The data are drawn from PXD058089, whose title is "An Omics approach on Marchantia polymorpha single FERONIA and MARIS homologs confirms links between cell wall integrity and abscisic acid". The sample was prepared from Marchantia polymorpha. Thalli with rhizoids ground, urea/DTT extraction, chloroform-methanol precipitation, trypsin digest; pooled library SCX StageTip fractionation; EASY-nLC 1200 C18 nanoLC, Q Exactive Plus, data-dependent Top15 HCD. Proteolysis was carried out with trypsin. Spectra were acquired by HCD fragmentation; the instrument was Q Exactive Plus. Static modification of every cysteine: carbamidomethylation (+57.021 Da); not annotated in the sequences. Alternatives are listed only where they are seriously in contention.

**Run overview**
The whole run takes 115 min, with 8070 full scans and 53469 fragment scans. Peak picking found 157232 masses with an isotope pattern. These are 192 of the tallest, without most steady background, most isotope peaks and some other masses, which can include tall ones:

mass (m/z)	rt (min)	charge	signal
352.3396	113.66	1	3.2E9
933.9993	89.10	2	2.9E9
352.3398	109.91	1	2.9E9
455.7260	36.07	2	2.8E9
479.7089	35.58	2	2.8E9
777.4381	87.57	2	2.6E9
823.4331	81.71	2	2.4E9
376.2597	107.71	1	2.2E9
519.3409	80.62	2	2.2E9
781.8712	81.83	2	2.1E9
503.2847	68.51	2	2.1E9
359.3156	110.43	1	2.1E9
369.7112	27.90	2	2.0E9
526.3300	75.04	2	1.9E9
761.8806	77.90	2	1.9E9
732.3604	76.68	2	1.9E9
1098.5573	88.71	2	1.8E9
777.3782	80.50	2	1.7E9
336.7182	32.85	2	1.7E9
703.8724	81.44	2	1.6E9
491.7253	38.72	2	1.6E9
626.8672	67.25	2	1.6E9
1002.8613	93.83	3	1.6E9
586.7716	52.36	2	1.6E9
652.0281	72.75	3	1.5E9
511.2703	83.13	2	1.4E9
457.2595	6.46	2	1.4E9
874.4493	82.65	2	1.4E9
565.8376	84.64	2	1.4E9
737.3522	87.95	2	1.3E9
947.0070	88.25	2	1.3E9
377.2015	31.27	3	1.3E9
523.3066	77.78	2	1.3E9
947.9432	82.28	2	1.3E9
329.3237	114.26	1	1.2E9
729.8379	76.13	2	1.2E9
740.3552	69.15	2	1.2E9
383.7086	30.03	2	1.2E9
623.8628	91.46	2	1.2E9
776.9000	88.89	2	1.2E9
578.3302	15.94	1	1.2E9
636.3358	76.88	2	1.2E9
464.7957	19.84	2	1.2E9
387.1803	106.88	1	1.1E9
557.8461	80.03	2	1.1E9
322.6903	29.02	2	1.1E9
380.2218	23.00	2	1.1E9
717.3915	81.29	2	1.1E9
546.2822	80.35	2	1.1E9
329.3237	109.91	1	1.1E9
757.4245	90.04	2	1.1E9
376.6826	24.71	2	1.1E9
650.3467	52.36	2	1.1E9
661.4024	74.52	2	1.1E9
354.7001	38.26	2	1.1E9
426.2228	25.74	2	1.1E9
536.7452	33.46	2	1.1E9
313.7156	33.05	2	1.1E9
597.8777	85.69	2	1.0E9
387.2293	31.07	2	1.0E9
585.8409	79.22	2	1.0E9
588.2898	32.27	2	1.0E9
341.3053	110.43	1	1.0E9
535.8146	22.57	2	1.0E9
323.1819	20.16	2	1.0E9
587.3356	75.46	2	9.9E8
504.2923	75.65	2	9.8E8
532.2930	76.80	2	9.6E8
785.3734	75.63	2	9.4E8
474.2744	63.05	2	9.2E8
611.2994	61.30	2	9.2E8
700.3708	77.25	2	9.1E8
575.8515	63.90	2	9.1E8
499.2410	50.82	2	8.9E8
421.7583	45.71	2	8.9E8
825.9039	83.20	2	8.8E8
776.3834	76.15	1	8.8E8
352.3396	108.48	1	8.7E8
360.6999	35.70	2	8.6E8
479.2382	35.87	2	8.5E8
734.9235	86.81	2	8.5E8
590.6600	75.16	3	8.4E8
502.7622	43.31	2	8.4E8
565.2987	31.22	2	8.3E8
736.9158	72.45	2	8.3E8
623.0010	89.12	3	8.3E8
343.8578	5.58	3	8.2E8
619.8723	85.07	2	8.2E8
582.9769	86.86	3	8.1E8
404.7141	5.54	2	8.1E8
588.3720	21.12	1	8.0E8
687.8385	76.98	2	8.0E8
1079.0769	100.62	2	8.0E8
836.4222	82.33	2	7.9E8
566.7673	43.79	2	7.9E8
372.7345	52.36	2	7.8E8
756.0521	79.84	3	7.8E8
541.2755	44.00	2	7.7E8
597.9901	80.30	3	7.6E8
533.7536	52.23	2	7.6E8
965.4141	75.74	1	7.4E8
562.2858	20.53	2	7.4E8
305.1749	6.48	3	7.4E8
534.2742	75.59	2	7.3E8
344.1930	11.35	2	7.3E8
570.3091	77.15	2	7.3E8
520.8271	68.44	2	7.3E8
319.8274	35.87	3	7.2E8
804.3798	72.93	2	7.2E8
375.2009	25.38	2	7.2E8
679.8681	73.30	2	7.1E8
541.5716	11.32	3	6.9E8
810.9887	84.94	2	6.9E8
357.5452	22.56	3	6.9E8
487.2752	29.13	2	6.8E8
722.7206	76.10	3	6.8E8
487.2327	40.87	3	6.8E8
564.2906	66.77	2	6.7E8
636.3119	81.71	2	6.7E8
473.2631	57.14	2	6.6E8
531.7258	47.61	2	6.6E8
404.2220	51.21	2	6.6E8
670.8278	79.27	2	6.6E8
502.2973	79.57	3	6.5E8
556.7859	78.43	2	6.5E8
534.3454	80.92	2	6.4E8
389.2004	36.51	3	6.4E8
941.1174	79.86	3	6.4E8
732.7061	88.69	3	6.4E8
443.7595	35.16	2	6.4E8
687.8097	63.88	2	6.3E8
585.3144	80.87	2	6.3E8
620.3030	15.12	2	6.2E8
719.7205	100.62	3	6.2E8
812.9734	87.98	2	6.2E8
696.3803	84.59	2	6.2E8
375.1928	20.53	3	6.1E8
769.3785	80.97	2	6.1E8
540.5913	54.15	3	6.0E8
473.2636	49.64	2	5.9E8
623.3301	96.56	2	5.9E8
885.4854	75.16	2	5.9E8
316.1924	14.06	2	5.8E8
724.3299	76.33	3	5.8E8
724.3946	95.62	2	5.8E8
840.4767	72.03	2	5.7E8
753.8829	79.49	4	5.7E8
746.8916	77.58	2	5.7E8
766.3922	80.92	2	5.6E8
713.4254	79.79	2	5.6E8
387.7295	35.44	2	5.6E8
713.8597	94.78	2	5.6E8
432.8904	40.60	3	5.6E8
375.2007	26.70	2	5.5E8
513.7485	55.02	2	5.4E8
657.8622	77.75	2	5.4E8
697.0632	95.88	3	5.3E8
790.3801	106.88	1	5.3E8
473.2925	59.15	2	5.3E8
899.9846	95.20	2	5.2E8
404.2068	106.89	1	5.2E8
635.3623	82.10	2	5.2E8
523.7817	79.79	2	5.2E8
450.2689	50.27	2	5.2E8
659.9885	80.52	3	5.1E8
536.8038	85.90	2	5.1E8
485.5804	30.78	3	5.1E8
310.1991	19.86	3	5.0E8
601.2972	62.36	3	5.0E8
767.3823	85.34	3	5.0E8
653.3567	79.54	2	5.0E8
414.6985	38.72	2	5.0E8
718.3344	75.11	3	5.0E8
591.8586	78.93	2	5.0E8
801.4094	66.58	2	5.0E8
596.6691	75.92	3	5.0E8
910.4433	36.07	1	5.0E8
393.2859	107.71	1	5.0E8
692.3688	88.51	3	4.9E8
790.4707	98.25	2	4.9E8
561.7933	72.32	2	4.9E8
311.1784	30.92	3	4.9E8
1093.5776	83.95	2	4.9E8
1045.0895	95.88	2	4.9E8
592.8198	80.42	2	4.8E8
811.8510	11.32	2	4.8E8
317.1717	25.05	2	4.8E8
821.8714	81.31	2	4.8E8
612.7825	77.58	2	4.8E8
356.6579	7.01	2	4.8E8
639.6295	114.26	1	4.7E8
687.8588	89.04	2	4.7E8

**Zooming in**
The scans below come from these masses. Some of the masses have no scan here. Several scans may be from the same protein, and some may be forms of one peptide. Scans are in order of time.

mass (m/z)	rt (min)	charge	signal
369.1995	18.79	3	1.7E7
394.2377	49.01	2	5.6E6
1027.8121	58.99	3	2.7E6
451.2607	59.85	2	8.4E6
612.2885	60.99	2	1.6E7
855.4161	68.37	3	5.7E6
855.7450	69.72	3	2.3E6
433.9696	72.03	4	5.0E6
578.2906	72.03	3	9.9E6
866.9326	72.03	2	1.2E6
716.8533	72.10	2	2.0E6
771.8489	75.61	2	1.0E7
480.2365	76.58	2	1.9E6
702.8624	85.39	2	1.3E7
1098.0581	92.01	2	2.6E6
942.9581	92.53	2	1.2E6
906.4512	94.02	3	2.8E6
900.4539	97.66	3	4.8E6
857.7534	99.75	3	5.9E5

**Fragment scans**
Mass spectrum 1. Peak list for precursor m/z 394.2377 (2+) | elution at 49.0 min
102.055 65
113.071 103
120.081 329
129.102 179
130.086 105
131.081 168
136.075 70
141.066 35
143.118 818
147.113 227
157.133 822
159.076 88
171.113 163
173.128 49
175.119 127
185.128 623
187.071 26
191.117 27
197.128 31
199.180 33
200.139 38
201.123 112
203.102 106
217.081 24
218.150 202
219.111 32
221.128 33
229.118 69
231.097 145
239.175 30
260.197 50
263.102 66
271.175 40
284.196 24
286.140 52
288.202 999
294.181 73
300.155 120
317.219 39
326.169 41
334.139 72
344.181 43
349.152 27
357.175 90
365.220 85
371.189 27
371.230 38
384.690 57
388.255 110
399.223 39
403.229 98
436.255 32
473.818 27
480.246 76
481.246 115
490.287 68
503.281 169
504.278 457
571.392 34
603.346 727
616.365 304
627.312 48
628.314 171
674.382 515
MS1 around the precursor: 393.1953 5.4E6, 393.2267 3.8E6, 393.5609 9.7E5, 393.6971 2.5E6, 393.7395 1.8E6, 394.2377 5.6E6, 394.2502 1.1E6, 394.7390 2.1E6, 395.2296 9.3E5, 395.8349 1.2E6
Matched peaks: 175.119 = y1 | 288.202 = y2 | 403.229 = y3 | 504.278 = y4 | 603.346 = y5 | 674.382 = y6 | 185.128 = b2 | 284.196 = b3 | 271.175 = y2-17 | 157.133 = a2 | 143.118 = int AV-28 | 171.113 = int AV | 173.128 = int VT-28 | 201.123 = int VT | 217.081 = int TD | 229.118 = int DL
Best hit: LAVTDLR
Probability correct: 50%
Could also be: AIVTDLR (prob. 45%)
More than one peptide fits the precursor and some of the fragments.
Source protein: Uncharacterized protein (AXG93_815s1280, A0A176W2N5), if the peptide is right

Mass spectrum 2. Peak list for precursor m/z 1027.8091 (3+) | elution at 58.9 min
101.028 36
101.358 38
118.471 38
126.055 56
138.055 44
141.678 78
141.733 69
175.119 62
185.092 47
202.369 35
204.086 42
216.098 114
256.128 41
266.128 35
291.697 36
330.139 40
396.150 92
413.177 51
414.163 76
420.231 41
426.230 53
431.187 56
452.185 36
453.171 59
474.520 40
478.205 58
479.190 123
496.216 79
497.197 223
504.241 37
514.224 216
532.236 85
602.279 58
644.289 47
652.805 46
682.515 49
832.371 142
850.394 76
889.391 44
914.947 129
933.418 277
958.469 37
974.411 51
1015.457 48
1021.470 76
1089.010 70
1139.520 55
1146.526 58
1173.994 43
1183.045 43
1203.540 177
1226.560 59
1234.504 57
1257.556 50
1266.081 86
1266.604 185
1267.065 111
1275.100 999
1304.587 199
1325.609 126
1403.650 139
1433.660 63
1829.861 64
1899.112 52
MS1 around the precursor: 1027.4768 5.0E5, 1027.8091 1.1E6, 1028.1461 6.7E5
Matched peaks: 175.119 = y1 | 644.289 = y5 | 832.371 = y7 | 933.418 = y8 | 1146.526 = y10 | 1203.540 = y11 | 602.279 = y11^2+ | 1304.587 = y12 | 652.805 = y12^2+ | 1403.650 = y13 | 914.947 = y18^2+ | 958.469 = y19^2+ | 1089.010 = y22^2+ | 1139.520 = y23^2+ | 1183.045 = y24^2+ | 1226.560 = y25^2+ | 1275.100 = y26^2+ | 1325.609 = y27^2+ | 216.098 = b2 | 330.139 = b3 | 431.187 = b4 | 532.236 = b5 | 1015.457 = y9-17 | 1266.081 = y26-18^2+ | 1266.604 = y26-17^2+ | 413.177 = b4-18 | 414.163 = b4-17 | 514.224 = b5-18 | 974.411 = b10-17 | 1234.504 = b13-18 | 504.241 = a5 | 1021.470 = prec-18^3+ | 185.092 = int PS | 256.128 = int SPA | 426.230 = int PASGL
Best hit: QSNTTPSSTSSSSPASGLVTGNVTSTSMNHR selected as M+1
Probability correct: 99%
Source protein: Uncharacterized protein (AXG93_815s1280, A0A176W2N5)

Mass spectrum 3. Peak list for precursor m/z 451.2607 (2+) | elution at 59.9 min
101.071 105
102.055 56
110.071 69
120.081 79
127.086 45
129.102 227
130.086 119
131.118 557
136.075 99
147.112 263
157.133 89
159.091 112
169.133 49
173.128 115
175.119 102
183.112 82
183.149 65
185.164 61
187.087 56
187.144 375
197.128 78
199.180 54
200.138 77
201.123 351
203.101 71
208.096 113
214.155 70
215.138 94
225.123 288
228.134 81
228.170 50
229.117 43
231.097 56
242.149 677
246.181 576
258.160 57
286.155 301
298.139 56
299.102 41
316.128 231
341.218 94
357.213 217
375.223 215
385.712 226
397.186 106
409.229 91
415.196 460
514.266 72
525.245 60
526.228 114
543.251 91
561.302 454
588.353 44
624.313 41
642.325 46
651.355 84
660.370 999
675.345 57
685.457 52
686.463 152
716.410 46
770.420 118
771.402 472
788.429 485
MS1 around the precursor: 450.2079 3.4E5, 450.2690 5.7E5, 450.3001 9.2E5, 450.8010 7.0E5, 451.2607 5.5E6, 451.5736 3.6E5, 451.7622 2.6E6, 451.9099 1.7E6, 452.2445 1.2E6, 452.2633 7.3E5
Matched peaks: 147.112 = y1 | 246.181 = y2 | 375.223 = y3 | 561.302 = y4 | 660.370 = y5 | 788.429 = y6 | 242.149 = b2 | 341.218 = b3 | 129.102 = y1-18 | 130.086 = y1-17 | 228.170 = y2-18 | 357.213 = y3-18 | 770.420 = y6-18 | 771.402 = y6-17 | 385.712 = y6-18^2+ | 225.123 = b2-17 | 214.155 = a2 | 200.138 = int QV-28 | 201.123 = int EV-28 | 228.134 = int QV | 229.117 = int EV | 258.160 = int VW-28 | 286.155 = int VW | 316.128 = int WE | 397.186 = int VWE-18 | 415.196 = int VWE | 514.266 = int VWEV | 543.251 = int QVWE | 101.071 = imm Q | 102.055 = imm E | 159.091 = imm W
Best hit: IQVWEVK
Probability correct: 99%
Source protein: Thioesterase domain-containing protein (Mp_3g24310, A0AAF6B4A4)

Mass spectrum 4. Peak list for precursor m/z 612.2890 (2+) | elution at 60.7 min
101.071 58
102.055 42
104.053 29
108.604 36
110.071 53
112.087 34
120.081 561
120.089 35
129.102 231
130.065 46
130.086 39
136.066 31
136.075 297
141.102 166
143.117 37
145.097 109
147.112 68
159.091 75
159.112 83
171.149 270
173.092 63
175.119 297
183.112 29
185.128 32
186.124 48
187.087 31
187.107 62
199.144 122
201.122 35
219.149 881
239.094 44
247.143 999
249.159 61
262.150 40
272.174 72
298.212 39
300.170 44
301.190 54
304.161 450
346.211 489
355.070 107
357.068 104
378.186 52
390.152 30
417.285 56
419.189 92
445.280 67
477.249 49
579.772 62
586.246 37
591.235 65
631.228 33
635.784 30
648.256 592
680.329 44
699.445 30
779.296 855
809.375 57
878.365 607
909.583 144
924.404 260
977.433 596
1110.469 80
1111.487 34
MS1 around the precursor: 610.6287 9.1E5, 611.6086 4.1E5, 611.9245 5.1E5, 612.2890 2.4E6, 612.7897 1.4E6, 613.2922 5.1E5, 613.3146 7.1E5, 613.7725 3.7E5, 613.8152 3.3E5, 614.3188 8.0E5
Matched peaks: 175.119 = y1 | 304.161 = y2 | 419.189 = y3 | 591.235 = y5 | 648.256 = y6 | 779.296 = y7 | 390.152 = y7^2+ | 878.365 = y8 | 977.433 = y9 | 247.143 = b2 | 346.211 = b3 | 445.280 = b4 | 631.228 = y6-17 | 219.149 = a2 | 417.285 = a4 | 171.149 = int VV-28 | 199.144 = int VV | 298.212 = int VVV | 102.055 = imm E | 104.053 = imm M | 112.087 = imm R-17 | 120.081 = imm F
Best hit: FVVVMGGDDER
Probability correct: 99%
Source protein: Uncharacterized protein (Mp_4g16280, A0AAF6BAG4)

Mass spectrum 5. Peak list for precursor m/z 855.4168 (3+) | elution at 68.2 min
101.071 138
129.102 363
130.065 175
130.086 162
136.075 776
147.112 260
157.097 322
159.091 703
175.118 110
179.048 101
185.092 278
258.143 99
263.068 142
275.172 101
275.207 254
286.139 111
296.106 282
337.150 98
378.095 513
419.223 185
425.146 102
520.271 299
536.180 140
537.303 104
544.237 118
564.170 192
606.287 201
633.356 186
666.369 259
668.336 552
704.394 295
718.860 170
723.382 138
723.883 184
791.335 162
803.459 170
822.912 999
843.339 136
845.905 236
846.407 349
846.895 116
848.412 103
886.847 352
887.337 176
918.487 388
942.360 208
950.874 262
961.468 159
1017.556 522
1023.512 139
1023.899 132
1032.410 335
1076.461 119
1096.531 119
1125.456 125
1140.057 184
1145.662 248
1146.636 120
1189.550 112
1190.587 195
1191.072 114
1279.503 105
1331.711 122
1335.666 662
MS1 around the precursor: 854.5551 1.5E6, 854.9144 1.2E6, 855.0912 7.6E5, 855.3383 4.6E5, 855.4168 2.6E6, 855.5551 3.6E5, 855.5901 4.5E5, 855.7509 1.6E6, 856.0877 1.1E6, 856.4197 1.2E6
Matched peaks: 147.112 = y1 | 275.207 = y2 | 537.303 = y4 | 723.382 = y5 | 1023.512 = y8 | 1335.666 = y11 | 668.336 = y11^2+ | 718.860 = y12^2+ | 961.468 = y17^2+ | 1096.531 = y20^2+ | 1140.057 = y21^2+ | 1190.587 = y22^2+ | 185.092 = b2 | 286.139 = b3 | 544.237 = b6 | 129.102 = y1-18 | 130.086 = y1-17 | 520.271 = y4-17 | 845.905 = y15-18^2+ | 846.407 = y15-17^2+ | 157.097 = a2 | 258.143 = a3 | 101.071 = imm Q | 159.091 = imm W
Best hit: SPTSGNVNVNGTTPSQTAQWFDKK
Probability correct: 99%
Source protein: Uncharacterized protein (Mp_4g16280, A0AAF6BAG4)

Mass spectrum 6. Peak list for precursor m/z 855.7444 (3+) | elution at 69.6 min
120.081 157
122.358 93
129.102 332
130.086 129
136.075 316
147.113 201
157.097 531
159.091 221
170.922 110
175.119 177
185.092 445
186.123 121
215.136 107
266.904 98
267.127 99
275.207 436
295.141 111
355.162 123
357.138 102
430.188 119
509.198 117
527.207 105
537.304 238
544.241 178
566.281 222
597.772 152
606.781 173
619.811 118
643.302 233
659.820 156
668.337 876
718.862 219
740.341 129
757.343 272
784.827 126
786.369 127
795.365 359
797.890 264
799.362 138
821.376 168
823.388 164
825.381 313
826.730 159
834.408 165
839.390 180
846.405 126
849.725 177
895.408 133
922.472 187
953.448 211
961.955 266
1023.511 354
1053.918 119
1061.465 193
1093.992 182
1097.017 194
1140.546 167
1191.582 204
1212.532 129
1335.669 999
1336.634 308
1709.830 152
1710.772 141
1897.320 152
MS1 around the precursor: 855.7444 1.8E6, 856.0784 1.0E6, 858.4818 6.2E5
Compared with scan 5, this peptide measures about 0.98 Da heavier. Recurring here: that scan's b6, y1, y2, y4, y8, y11, y11^2+ and y12^2+. Shifted by that mass, divided by the ion's charge: that scan's y17^2+ to 961.955, y20^2+ to 1097.017, y21^2+ to 1140.546.
Matched peaks: 147.113 = y1 | 275.207 = y2 | 537.304 = y4 | 922.472 = y7 | 1023.511 = y8 | 619.811 = y10^2+ | 1335.669 = y11 | 668.337 = y11^2+ | 718.862 = y12^2+ | 797.890 = y14^2+ | 1709.830 = y15 | 961.955 = y17^2+ | 1097.017 = y20^2+ | 1140.546 = y21^2+ | 826.730 = y23^3+ | 185.092 = b2 | 430.188 = b5 | 544.241 = b6 | 643.302 = b7 | 757.343 = b8 | 129.102 = y1-18 | 130.086 = y1-17 | 834.408 = y6-17 | 659.820 = y11-17^2+ | 846.405 = y15-18^2+ | 355.162 = b4-18 | 527.207 = b6-17 | 839.390 = b9-17 | 953.448 = b10-18 | 1212.532 = b13-18 | 157.097 = a2 | 120.081 = imm F | 159.091 = imm W
Best hit: SPTSGNVNVN(+0.98)GTTPSQTAQWFDKK
Probability correct: 95%
Source protein: Uncharacterized protein (Mp_4g16280, A0AAF6BAG4)

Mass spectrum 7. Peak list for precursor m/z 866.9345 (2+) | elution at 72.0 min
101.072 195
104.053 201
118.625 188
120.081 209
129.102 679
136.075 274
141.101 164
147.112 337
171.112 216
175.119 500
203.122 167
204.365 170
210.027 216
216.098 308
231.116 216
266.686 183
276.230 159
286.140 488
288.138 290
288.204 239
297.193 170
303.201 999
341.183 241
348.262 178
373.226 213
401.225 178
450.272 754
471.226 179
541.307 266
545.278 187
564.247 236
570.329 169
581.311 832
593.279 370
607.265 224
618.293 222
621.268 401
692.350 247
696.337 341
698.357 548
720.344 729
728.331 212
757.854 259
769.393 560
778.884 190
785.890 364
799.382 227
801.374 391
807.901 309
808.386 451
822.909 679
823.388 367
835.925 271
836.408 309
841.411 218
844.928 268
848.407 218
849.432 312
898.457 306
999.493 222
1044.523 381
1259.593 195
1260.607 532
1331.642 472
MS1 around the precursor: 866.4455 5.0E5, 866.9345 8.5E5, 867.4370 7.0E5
Matched peaks: 175.119 = y1 | 698.357 = y7 | 769.393 = y8 | 1044.523 = y10 | 1260.607 = y12 | 1331.642 = y13 | 231.116 = b2 | 288.138 = b3 | 401.225 = b4 | 203.122 = a2 | 373.226 = a4 | 101.072 = imm Q | 104.053 = imm M | 120.081 = imm F
Best hit: MVGLASQ(+0.98)FQAPNGGPTR selected as M+1
Probability correct: 85%
Could also be: other (prob. 15%)
Source protein: Uncharacterized protein (AXG93_815s1280, A0A176W2N5)

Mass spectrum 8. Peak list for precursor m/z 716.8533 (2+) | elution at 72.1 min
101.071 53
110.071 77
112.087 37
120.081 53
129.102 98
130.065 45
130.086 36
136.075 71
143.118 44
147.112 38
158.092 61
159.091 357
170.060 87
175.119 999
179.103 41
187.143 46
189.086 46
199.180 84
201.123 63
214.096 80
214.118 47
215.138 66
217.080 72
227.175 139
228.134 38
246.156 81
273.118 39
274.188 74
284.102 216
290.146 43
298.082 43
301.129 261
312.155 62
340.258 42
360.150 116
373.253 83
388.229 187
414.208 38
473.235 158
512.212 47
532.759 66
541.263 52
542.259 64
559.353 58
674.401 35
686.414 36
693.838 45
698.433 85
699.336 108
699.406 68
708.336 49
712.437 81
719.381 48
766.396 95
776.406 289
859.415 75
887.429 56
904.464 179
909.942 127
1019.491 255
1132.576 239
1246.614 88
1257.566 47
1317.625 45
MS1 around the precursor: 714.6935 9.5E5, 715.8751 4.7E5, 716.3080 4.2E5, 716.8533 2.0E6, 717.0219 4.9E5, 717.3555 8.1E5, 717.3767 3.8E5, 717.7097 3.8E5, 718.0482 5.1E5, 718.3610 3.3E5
Matched peaks: 175.119 = y1 | 274.188 = y2 | 373.253 = y3 | 559.353 = y5 | 719.381 = y6 | 776.406 = y7 | 904.464 = y8 | 1019.491 = y9 | 1132.576 = y10 | 1246.614 = y11 | 301.129 = b2 | 414.208 = b3 | 158.092 = y1-17 | 887.429 = y8-17 | 284.102 = b2-17 | 512.212 = b4-17 | 708.336 = prec-17^2+ | 228.134 = int NL | 101.071 = imm Q | 112.087 = imm R-17 | 159.091 = imm W
Best hit: WNLDQGCSVVVR
Probability correct: 99%
Source protein: NADP-dependent oxidoreductase domain-containing protein (AXG93_369s1240, A0A176VSN9)

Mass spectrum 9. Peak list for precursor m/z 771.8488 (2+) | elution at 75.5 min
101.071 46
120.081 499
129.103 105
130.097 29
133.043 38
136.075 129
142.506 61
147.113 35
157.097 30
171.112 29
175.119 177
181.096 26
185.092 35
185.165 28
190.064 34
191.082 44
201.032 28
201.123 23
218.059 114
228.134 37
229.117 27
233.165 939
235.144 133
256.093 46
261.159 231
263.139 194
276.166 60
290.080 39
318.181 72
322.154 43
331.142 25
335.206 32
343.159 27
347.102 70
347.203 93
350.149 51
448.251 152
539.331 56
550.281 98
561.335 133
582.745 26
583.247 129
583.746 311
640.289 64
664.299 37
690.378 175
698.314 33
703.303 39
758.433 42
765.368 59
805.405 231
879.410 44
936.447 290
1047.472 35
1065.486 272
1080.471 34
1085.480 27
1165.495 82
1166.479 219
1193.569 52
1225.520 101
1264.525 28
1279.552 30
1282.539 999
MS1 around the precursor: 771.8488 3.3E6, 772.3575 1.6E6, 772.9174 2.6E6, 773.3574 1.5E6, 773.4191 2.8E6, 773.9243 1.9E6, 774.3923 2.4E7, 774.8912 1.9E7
Matched peaks: 175.119 = y1 | 276.166 = y2 | 347.203 = y3 | 448.251 = y4 | 561.335 = y5 | 690.378 = y6 | 805.405 = y7 | 936.447 = y8 | 1065.486 = y9 | 1225.520 = y10 | 1282.539 = y11 | 698.314 = y12^2+ | 261.159 = b2 | 318.181 = b3 | 1047.472 = y9-18 | 1264.525 = y11-18 | 233.165 = a2 | 171.112 = int IG | 190.064 = int GC-28 | 218.059 = int GC | 290.080 = int CE | 331.142 = int IGC | 347.102 = int GCE | 120.081 = imm F | 133.043 = imm C(cam)
Best hit: FIGCEMDELTATR
Probability correct: 99%
Source protein: Thioesterase domain-containing protein (Mp_3g24310, A0AAF6B4A4)

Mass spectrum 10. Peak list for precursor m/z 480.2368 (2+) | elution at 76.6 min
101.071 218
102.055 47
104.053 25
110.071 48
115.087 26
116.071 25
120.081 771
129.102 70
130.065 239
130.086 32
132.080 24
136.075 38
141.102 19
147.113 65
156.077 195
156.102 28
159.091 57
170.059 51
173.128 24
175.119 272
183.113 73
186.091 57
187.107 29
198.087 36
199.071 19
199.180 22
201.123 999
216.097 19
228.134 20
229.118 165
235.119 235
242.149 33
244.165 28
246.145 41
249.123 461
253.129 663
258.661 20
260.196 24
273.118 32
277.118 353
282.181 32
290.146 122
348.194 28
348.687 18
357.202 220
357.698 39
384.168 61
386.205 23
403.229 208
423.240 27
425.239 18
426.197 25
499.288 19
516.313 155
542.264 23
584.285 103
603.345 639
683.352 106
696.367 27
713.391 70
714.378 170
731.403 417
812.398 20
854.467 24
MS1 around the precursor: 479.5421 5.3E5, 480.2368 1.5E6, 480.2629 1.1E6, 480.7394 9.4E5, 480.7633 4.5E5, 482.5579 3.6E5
Matched peaks: 156.077 = y1 | 253.129 = y2 | 384.168 = y3 | 584.285 = y5 | 683.352 = y6 | 812.398 = y7 | 277.118 = b2 | 235.119 = y2-18 | 249.123 = a2 | 348.194 = a3 | 102.055 = imm E | 104.053 = imm M | 110.071 = imm H | 120.081 = imm F
Best hit: FEVSLMPH
Probability correct: 99%
Source protein: Uncharacterized protein (Mp_4g16280, A0AAF6BAG4)

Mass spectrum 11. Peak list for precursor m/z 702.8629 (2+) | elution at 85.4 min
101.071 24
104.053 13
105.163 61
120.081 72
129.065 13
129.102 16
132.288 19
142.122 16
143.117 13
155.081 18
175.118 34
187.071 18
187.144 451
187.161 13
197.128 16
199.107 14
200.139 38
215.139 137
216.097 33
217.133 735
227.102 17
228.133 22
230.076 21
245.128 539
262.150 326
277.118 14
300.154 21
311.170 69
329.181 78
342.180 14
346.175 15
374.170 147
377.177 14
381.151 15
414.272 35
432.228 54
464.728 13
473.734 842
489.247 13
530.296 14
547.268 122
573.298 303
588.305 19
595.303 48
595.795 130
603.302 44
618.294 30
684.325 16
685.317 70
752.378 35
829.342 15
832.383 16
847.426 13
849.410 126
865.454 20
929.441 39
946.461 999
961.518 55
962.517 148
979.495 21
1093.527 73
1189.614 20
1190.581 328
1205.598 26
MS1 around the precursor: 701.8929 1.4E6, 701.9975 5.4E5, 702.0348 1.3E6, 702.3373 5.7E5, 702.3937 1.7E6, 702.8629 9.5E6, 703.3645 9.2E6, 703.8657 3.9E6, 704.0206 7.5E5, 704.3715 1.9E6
Matched peaks: 175.118 = y1 | 262.150 = y2 | 377.177 = y3 | 573.298 = y5 | 849.410 = y7 | 946.461 = y8 | 473.734 = y8^2+ | 1093.527 = y9 | 547.268 = y9^2+ | 1190.581 = y10 | 595.795 = y10^2+ | 215.139 = b2 | 684.325 = y6-18 | 685.317 = y6-17 | 832.383 = y7-17 | 929.441 = y8-17 | 464.728 = y8-18^2+ | 197.128 = b2-18 | 187.144 = a2 | 199.107 = int EP-28 | 217.133 = int PF-28 | 227.102 = int EP | 245.128 = int PF | 277.118 = int FE | 342.180 = int PFP | 374.170 = int PFE | 489.247 = int PFPF | 618.294 = int PFPFE | 120.081 = imm F
Best hit: TIPFPFEPVDSR
Probability correct: 99%
Source protein: Methyltransferase type 11 domain-containing protein (AXG93_4324s1160, A0A176VZY2)

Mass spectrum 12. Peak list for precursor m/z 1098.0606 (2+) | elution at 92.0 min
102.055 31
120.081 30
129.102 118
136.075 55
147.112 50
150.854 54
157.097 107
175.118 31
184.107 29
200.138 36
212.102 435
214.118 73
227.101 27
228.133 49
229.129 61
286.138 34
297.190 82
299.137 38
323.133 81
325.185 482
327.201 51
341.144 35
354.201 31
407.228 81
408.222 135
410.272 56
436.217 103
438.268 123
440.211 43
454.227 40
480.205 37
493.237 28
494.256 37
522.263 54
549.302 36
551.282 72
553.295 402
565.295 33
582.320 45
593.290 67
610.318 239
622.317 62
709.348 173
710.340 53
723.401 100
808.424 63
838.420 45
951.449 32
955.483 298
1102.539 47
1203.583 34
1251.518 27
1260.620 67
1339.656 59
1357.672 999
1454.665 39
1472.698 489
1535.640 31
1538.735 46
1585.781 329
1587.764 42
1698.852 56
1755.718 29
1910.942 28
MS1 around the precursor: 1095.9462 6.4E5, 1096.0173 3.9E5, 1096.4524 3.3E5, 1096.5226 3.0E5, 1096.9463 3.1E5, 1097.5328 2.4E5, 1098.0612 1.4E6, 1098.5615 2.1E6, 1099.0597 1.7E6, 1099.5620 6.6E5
Matched peaks: 147.112 = y1 | 407.228 = y3 | 494.256 = y4 | 551.282 = y5 | 622.317 = y6 | 709.348 = y7 | 808.424 = y8 | 955.483 = y9 | 1260.620 = y12 | 1357.672 = y13 | 1472.698 = y14 | 1585.781 = y15 | 1698.852 = y16 | 157.097 = b2 | 286.138 = b3 | 610.318 = b6 | 723.401 = b7 | 838.420 = b8 | 1339.656 = y13-18 | 480.205 = b5-17 | 593.290 = b6-17 | 129.102 = a2 | 582.320 = a6 | 184.107 = int PN-28 | 200.138 = int NI-28 | 212.102 = int PN | 227.101 = int EP | 228.133 = int NI | 323.133 = int EPN-18 | 325.185 = int PNI | 341.144 = int EPN | 438.268 = int PNII | 440.211 = int VEPN | 454.227 = int EPNI | 553.295 = int PNIID | 102.055 = imm E | 120.081 = imm F | 136.075 = imm Y
Best hit: GVEPNIIDPGTFFVSAGSPYK
Probability correct: 90%
Source protein: NADP-dependent oxidoreductase domain-containing protein (AXG93_369s1240, A0A176VSN9)

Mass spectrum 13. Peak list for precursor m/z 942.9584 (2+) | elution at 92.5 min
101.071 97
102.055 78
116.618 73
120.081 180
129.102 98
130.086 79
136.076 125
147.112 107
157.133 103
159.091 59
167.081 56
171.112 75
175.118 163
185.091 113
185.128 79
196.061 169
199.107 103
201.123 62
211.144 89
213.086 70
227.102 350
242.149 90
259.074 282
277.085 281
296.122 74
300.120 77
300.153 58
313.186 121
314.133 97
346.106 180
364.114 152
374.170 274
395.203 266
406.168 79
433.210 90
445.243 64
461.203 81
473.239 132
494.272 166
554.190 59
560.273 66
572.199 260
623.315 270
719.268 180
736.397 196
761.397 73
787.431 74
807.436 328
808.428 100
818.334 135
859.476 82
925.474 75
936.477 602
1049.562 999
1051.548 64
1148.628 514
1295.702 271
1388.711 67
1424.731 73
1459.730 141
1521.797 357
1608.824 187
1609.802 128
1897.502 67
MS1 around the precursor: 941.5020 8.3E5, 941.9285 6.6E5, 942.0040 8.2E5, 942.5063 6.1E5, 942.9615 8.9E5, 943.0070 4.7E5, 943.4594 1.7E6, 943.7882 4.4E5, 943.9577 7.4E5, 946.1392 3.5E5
Matched peaks: 175.118 = y1 | 395.203 = y3 | 494.272 = y4 | 623.315 = y5 | 736.397 = y6 | 807.436 = y7 | 936.477 = y8 | 1049.562 = y9 | 1148.628 = y10 | 1295.702 = y11 | 1424.731 = y12 | 1521.797 = y13 | 761.397 = y13^2+ | 1608.824 = y14 | 277.085 = b2 | 364.114 = b3 | 213.086 = b2-64 | 259.074 = b2-18 | 300.120 = b3-64 | 346.106 = b3-18 | 572.199 = b5-18 | 719.268 = b6-18 | 818.334 = b7-18 | 102.055 = a1 | 157.133 = int AI-28 | 167.081 = int SP-18 | 185.091 = int SP | 185.128 = int AI | 199.107 = int PE-28 | 227.102 = int PE | 296.122 = int SPE-18 | 314.133 = int SPE | 374.170 = int PEF | 461.203 = int SPEF | 473.239 = int PEFV | 120.081 = imm F | 136.076 = imm Y
Best hit: EM(+15.99)SPEFVIEAIEVGYR
Probability correct: 99%
Source protein: NADP-dependent oxidoreductase domain-containing protein (AXG93_369s1240, A0A176VSN9)

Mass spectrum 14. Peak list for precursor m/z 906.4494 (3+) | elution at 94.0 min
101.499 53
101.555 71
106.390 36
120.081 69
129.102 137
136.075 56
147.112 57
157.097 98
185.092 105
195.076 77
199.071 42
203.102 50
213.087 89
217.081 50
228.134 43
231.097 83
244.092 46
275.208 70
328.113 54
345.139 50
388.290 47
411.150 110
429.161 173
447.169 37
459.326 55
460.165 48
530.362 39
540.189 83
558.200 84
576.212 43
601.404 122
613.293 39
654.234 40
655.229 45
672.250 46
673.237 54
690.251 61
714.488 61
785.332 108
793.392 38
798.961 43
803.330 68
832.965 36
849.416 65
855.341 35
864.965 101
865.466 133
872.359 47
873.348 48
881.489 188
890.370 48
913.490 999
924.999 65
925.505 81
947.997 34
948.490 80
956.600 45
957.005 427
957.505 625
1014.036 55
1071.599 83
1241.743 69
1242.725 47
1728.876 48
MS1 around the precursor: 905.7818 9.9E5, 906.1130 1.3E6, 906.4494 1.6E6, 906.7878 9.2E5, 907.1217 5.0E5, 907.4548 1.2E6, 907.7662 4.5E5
Matched peaks: 147.112 = y1 | 275.208 = y2 | 388.290 = y3 | 459.326 = y4 | 530.362 = y5 | 601.404 = y6 | 714.488 = y7 | 956.600 = y9 | 1241.743 = y12 | 864.965 = y16^2+ | 913.490 = y17^2+ | 957.005 = y18^2+ | 231.097 = b2 | 447.169 = b4 | 576.212 = b5 | 690.251 = b6 | 803.330 = b7 | 890.370 = b8 | 129.102 = y1-18 | 832.965 = y16-64^2+ | 881.489 = y17-64^2+ | 924.999 = y18-64^2+ | 947.997 = y18-18^2+ | 948.490 = y18-17^2+ | 213.087 = b2-18 | 328.113 = b3-18 | 429.161 = b4-18 | 558.200 = b5-18 | 672.250 = b6-18 | 673.237 = b6-17 | 785.332 = b7-18 | 872.359 = b8-18 | 873.348 = b8-17 | 203.102 = a2 | 157.097 = int SP-28 | 185.092 = int SP | 199.071 = int TD-18 | 217.081 = int TD | 228.134 = int NI | 244.092 = int EN | 345.139 = int TEN | 460.165 = int DTEN | 865.466 = y16^2+ iso1 | 925.505 = y18-64^2+ iso1 | 957.505 = y18^2+ iso1
Best hit: ETDTENISPPNM(+15.99)EGLDELIAAALKK selected as M+2
Probability correct: 90%
Could also be: ETDTENISPPN(+0.98)M(+15.99)EGLDELIAAALKK selected as M+1 (prob. 5%)
The extra dalton could be deamidation or an isotope peak.
Source protein: Uncharacterized protein (Mp_4g16280, A0AAF6BAG4)

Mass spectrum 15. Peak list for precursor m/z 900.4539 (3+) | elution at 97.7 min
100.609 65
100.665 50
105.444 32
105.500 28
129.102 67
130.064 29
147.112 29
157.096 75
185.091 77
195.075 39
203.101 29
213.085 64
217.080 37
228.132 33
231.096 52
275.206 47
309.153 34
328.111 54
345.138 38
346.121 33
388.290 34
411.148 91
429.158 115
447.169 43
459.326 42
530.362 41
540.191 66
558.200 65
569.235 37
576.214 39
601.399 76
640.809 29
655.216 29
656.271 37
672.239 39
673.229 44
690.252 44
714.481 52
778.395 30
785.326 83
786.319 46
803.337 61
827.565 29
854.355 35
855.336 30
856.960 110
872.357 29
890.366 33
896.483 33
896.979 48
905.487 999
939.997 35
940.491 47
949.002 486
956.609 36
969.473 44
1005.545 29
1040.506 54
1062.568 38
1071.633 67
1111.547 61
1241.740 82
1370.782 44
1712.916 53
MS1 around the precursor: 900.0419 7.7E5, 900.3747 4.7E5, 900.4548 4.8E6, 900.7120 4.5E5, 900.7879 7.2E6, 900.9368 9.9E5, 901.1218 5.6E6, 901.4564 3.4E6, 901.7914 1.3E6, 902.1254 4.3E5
Matched peaks: 147.112 = y1 | 275.206 = y2 | 388.290 = y3 | 459.326 = y4 | 530.362 = y5 | 601.399 = y6 | 714.481 = y7 | 827.565 = y8 | 956.609 = y9 | 1071.633 = y10 | 1241.740 = y12 | 1370.782 = y13 | 1712.916 = y16 | 856.960 = y16^2+ | 905.487 = y17^2+ | 949.002 = y18^2+ | 1005.545 = y19^2+ | 1062.568 = y20^2+ | 231.096 = b2 | 346.121 = b3 | 447.169 = b4 | 576.214 = b5 | 690.252 = b6 | 803.337 = b7 | 890.366 = b8 | 129.102 = y1-18 | 896.483 = y17-18^2+ | 896.979 = y17-17^2+ | 939.997 = y18-18^2+ | 940.491 = y18-17^2+ | 213.085 = b2-18 | 328.111 = b3-18 | 429.158 = b4-18 | 558.200 = b5-18 | 672.239 = b6-18 | 673.229 = b6-17 | 785.326 = b7-18 | 872.357 = b8-18 | 203.101 = a2 | 157.096 = int SP-28 | 185.091 = int SP | 217.080 = int TD | 228.132 = int NI | 309.153 = int PPN | 345.138 = int TEN | 569.235 = int PPNME
Best hit: ETDTENISPPNMEGLDELIAAALKK
Probability correct: 99%
Source protein: Uncharacterized protein (Mp_4g16280, A0AAF6BAG4)

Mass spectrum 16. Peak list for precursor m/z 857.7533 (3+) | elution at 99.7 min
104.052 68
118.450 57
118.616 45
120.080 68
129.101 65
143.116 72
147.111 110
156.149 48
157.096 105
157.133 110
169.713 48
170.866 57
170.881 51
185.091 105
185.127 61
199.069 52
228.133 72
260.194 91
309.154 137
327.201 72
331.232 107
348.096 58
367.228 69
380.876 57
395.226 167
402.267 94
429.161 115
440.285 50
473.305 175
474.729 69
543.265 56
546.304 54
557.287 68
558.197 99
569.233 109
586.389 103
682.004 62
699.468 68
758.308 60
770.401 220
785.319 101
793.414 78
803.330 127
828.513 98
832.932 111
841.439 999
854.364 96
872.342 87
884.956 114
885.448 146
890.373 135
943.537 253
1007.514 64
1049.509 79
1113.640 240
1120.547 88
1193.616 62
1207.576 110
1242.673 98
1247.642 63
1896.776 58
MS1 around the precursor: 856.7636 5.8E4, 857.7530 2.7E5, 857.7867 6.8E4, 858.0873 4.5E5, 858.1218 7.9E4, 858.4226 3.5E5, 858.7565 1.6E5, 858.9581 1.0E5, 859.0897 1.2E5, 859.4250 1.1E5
Relative to scan 15, this peptide measures about 128.10 Da lighter. Recurring here: scan 15's b7, b8 and y1. Shifted by that mass: that scan's y3 to 260.194 (y2 here), y4 to 331.232 (y3 here), y5 to 402.267 (y4 here), y6 to 473.305 (y5 here), y7 to 586.389 (y6 here).
Matched peaks: 147.111 = y1 | 260.194 = y2 | 331.232 = y3 | 402.267 = y4 | 473.305 = y5 | 586.389 = y6 | 699.468 = y7 | 828.513 = y8 | 943.537 = y9 | 1113.640 = y11 | 1242.673 = y12 | 841.439 = y16^2+ | 884.956 = y17^2+ | 803.330 = b7 | 890.373 = b8 | 129.101 = y1-18 | 832.932 = y16-17^2+ | 429.161 = b4-18 | 558.197 = b5-18 | 785.319 = b7-18 | 157.096 = int SP-28 | 157.133 = int IA-28 | 185.091 = int SP | 185.127 = int IA | 228.133 = int NI | 309.154 = int PPN | 327.201 = int IAAA | 395.226 = int ISPP | 569.233 = int PPNME | 104.052 = imm M
Best hit: ETDTENISPPNMEGLDELIAAALK
Probability correct: 99%
Source protein: Uncharacterized protein (Mp_4g16280, A0AAF6BAG4)

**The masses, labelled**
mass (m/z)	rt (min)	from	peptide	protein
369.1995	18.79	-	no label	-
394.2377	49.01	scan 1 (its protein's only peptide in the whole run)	LAVTDLR (uncertain)	Uncharacterized protein (A0A176W2N5), if the peptide is right (rests on one peptide)
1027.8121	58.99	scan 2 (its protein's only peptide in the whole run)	QSNTTPSSTSSSSPASGLVTGNVTSTSMNHR selected as M+1	Uncharacterized protein (A0A176W2N5) (rests on one peptide)
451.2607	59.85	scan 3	IQVWEVK	Thioesterase domain-containing protein (A0AAF6B4A4)
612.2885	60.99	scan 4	FVVVMGGDDER	Uncharacterized protein (A0AAF6BAG4)
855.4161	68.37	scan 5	SPTSGNVNVNGTTPSQTAQWFDKK	Uncharacterized protein (A0AAF6BAG4)
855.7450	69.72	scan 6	SPTSGNVNVN(+0.98)GTTPSQTAQWFDKK	Uncharacterized protein (A0AAF6BAG4)
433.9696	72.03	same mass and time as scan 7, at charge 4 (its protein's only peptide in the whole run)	MVGLASQ(+0.98)FQAPNGGPTR selected as M+1	Uncharacterized protein (A0A176W2N5) (rests on one peptide)
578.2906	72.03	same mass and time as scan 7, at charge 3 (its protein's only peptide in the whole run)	MVGLASQ(+0.98)FQAPNGGPTR selected as M+1	Uncharacterized protein (A0A176W2N5) (rests on one peptide)
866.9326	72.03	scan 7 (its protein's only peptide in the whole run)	MVGLASQ(+0.98)FQAPNGGPTR selected as M+1	Uncharacterized protein (A0A176W2N5) (rests on one peptide)
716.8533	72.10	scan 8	WNLDQGCSVVVR	NADP-dependent oxidoreductase domain-containing protein (A0A176VSN9)
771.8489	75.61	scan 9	FIGCEMDELTATR	Thioesterase domain-containing protein (A0AAF6B4A4)
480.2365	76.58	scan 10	FEVSLMPH	Uncharacterized protein (A0AAF6BAG4)
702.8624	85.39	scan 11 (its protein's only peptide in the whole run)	TIPFPFEPVDSR	Methyltransferase type 11 domain-containing protein (A0A176VZY2) (rests on one peptide)
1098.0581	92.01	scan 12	GVEPNIIDPGTFFVSAGSPYK	NADP-dependent oxidoreductase domain-containing protein (A0A176VSN9)
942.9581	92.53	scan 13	EM(+15.99)SPEFVIEAIEVGYR	NADP-dependent oxidoreductase domain-containing protein (A0A176VSN9)
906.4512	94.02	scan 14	ETDTENISPPNM(+15.99)EGLDELIAAALKK selected as M+2	Uncharacterized protein (A0AAF6BAG4)
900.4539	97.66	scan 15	ETDTENISPPNMEGLDELIAAALKK	Uncharacterized protein (A0AAF6BAG4)
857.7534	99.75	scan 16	ETDTENISPPNMEGLDELIAAALK	Uncharacterized protein (A0AAF6BAG4)

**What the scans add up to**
- Scans 2 and 7: 2 peptides of Uncharacterized protein (AXG93_815s1280, A0A176W2N5). These scans cover residues 326-342 and 351-381 of its 512 residues. Scan 1 may belong here too.
- Scans 3 and 9: 2 peptides of Thioesterase domain-containing protein (Mp_3g24310, A0AAF6B4A4). These scans cover residues 112-124 and 200-206 of its 254 residues.
- Scans 4, 5, 6, 10, 14, 15 and 16: 5 peptides of Uncharacterized protein (Mp_4g16280, A0AAF6BAG4). These scans cover residues 96-120, 123-146, 236-246 and 275-282 of its 545 residues.
- Scans 8, 12 and 13: 3 peptides of NADP-dependent oxidoreductase domain-containing protein (AXG93_369s1240, A0A176VSN9). These scans cover residues 30-45, 254-265 and 293-313 of its 322 residues.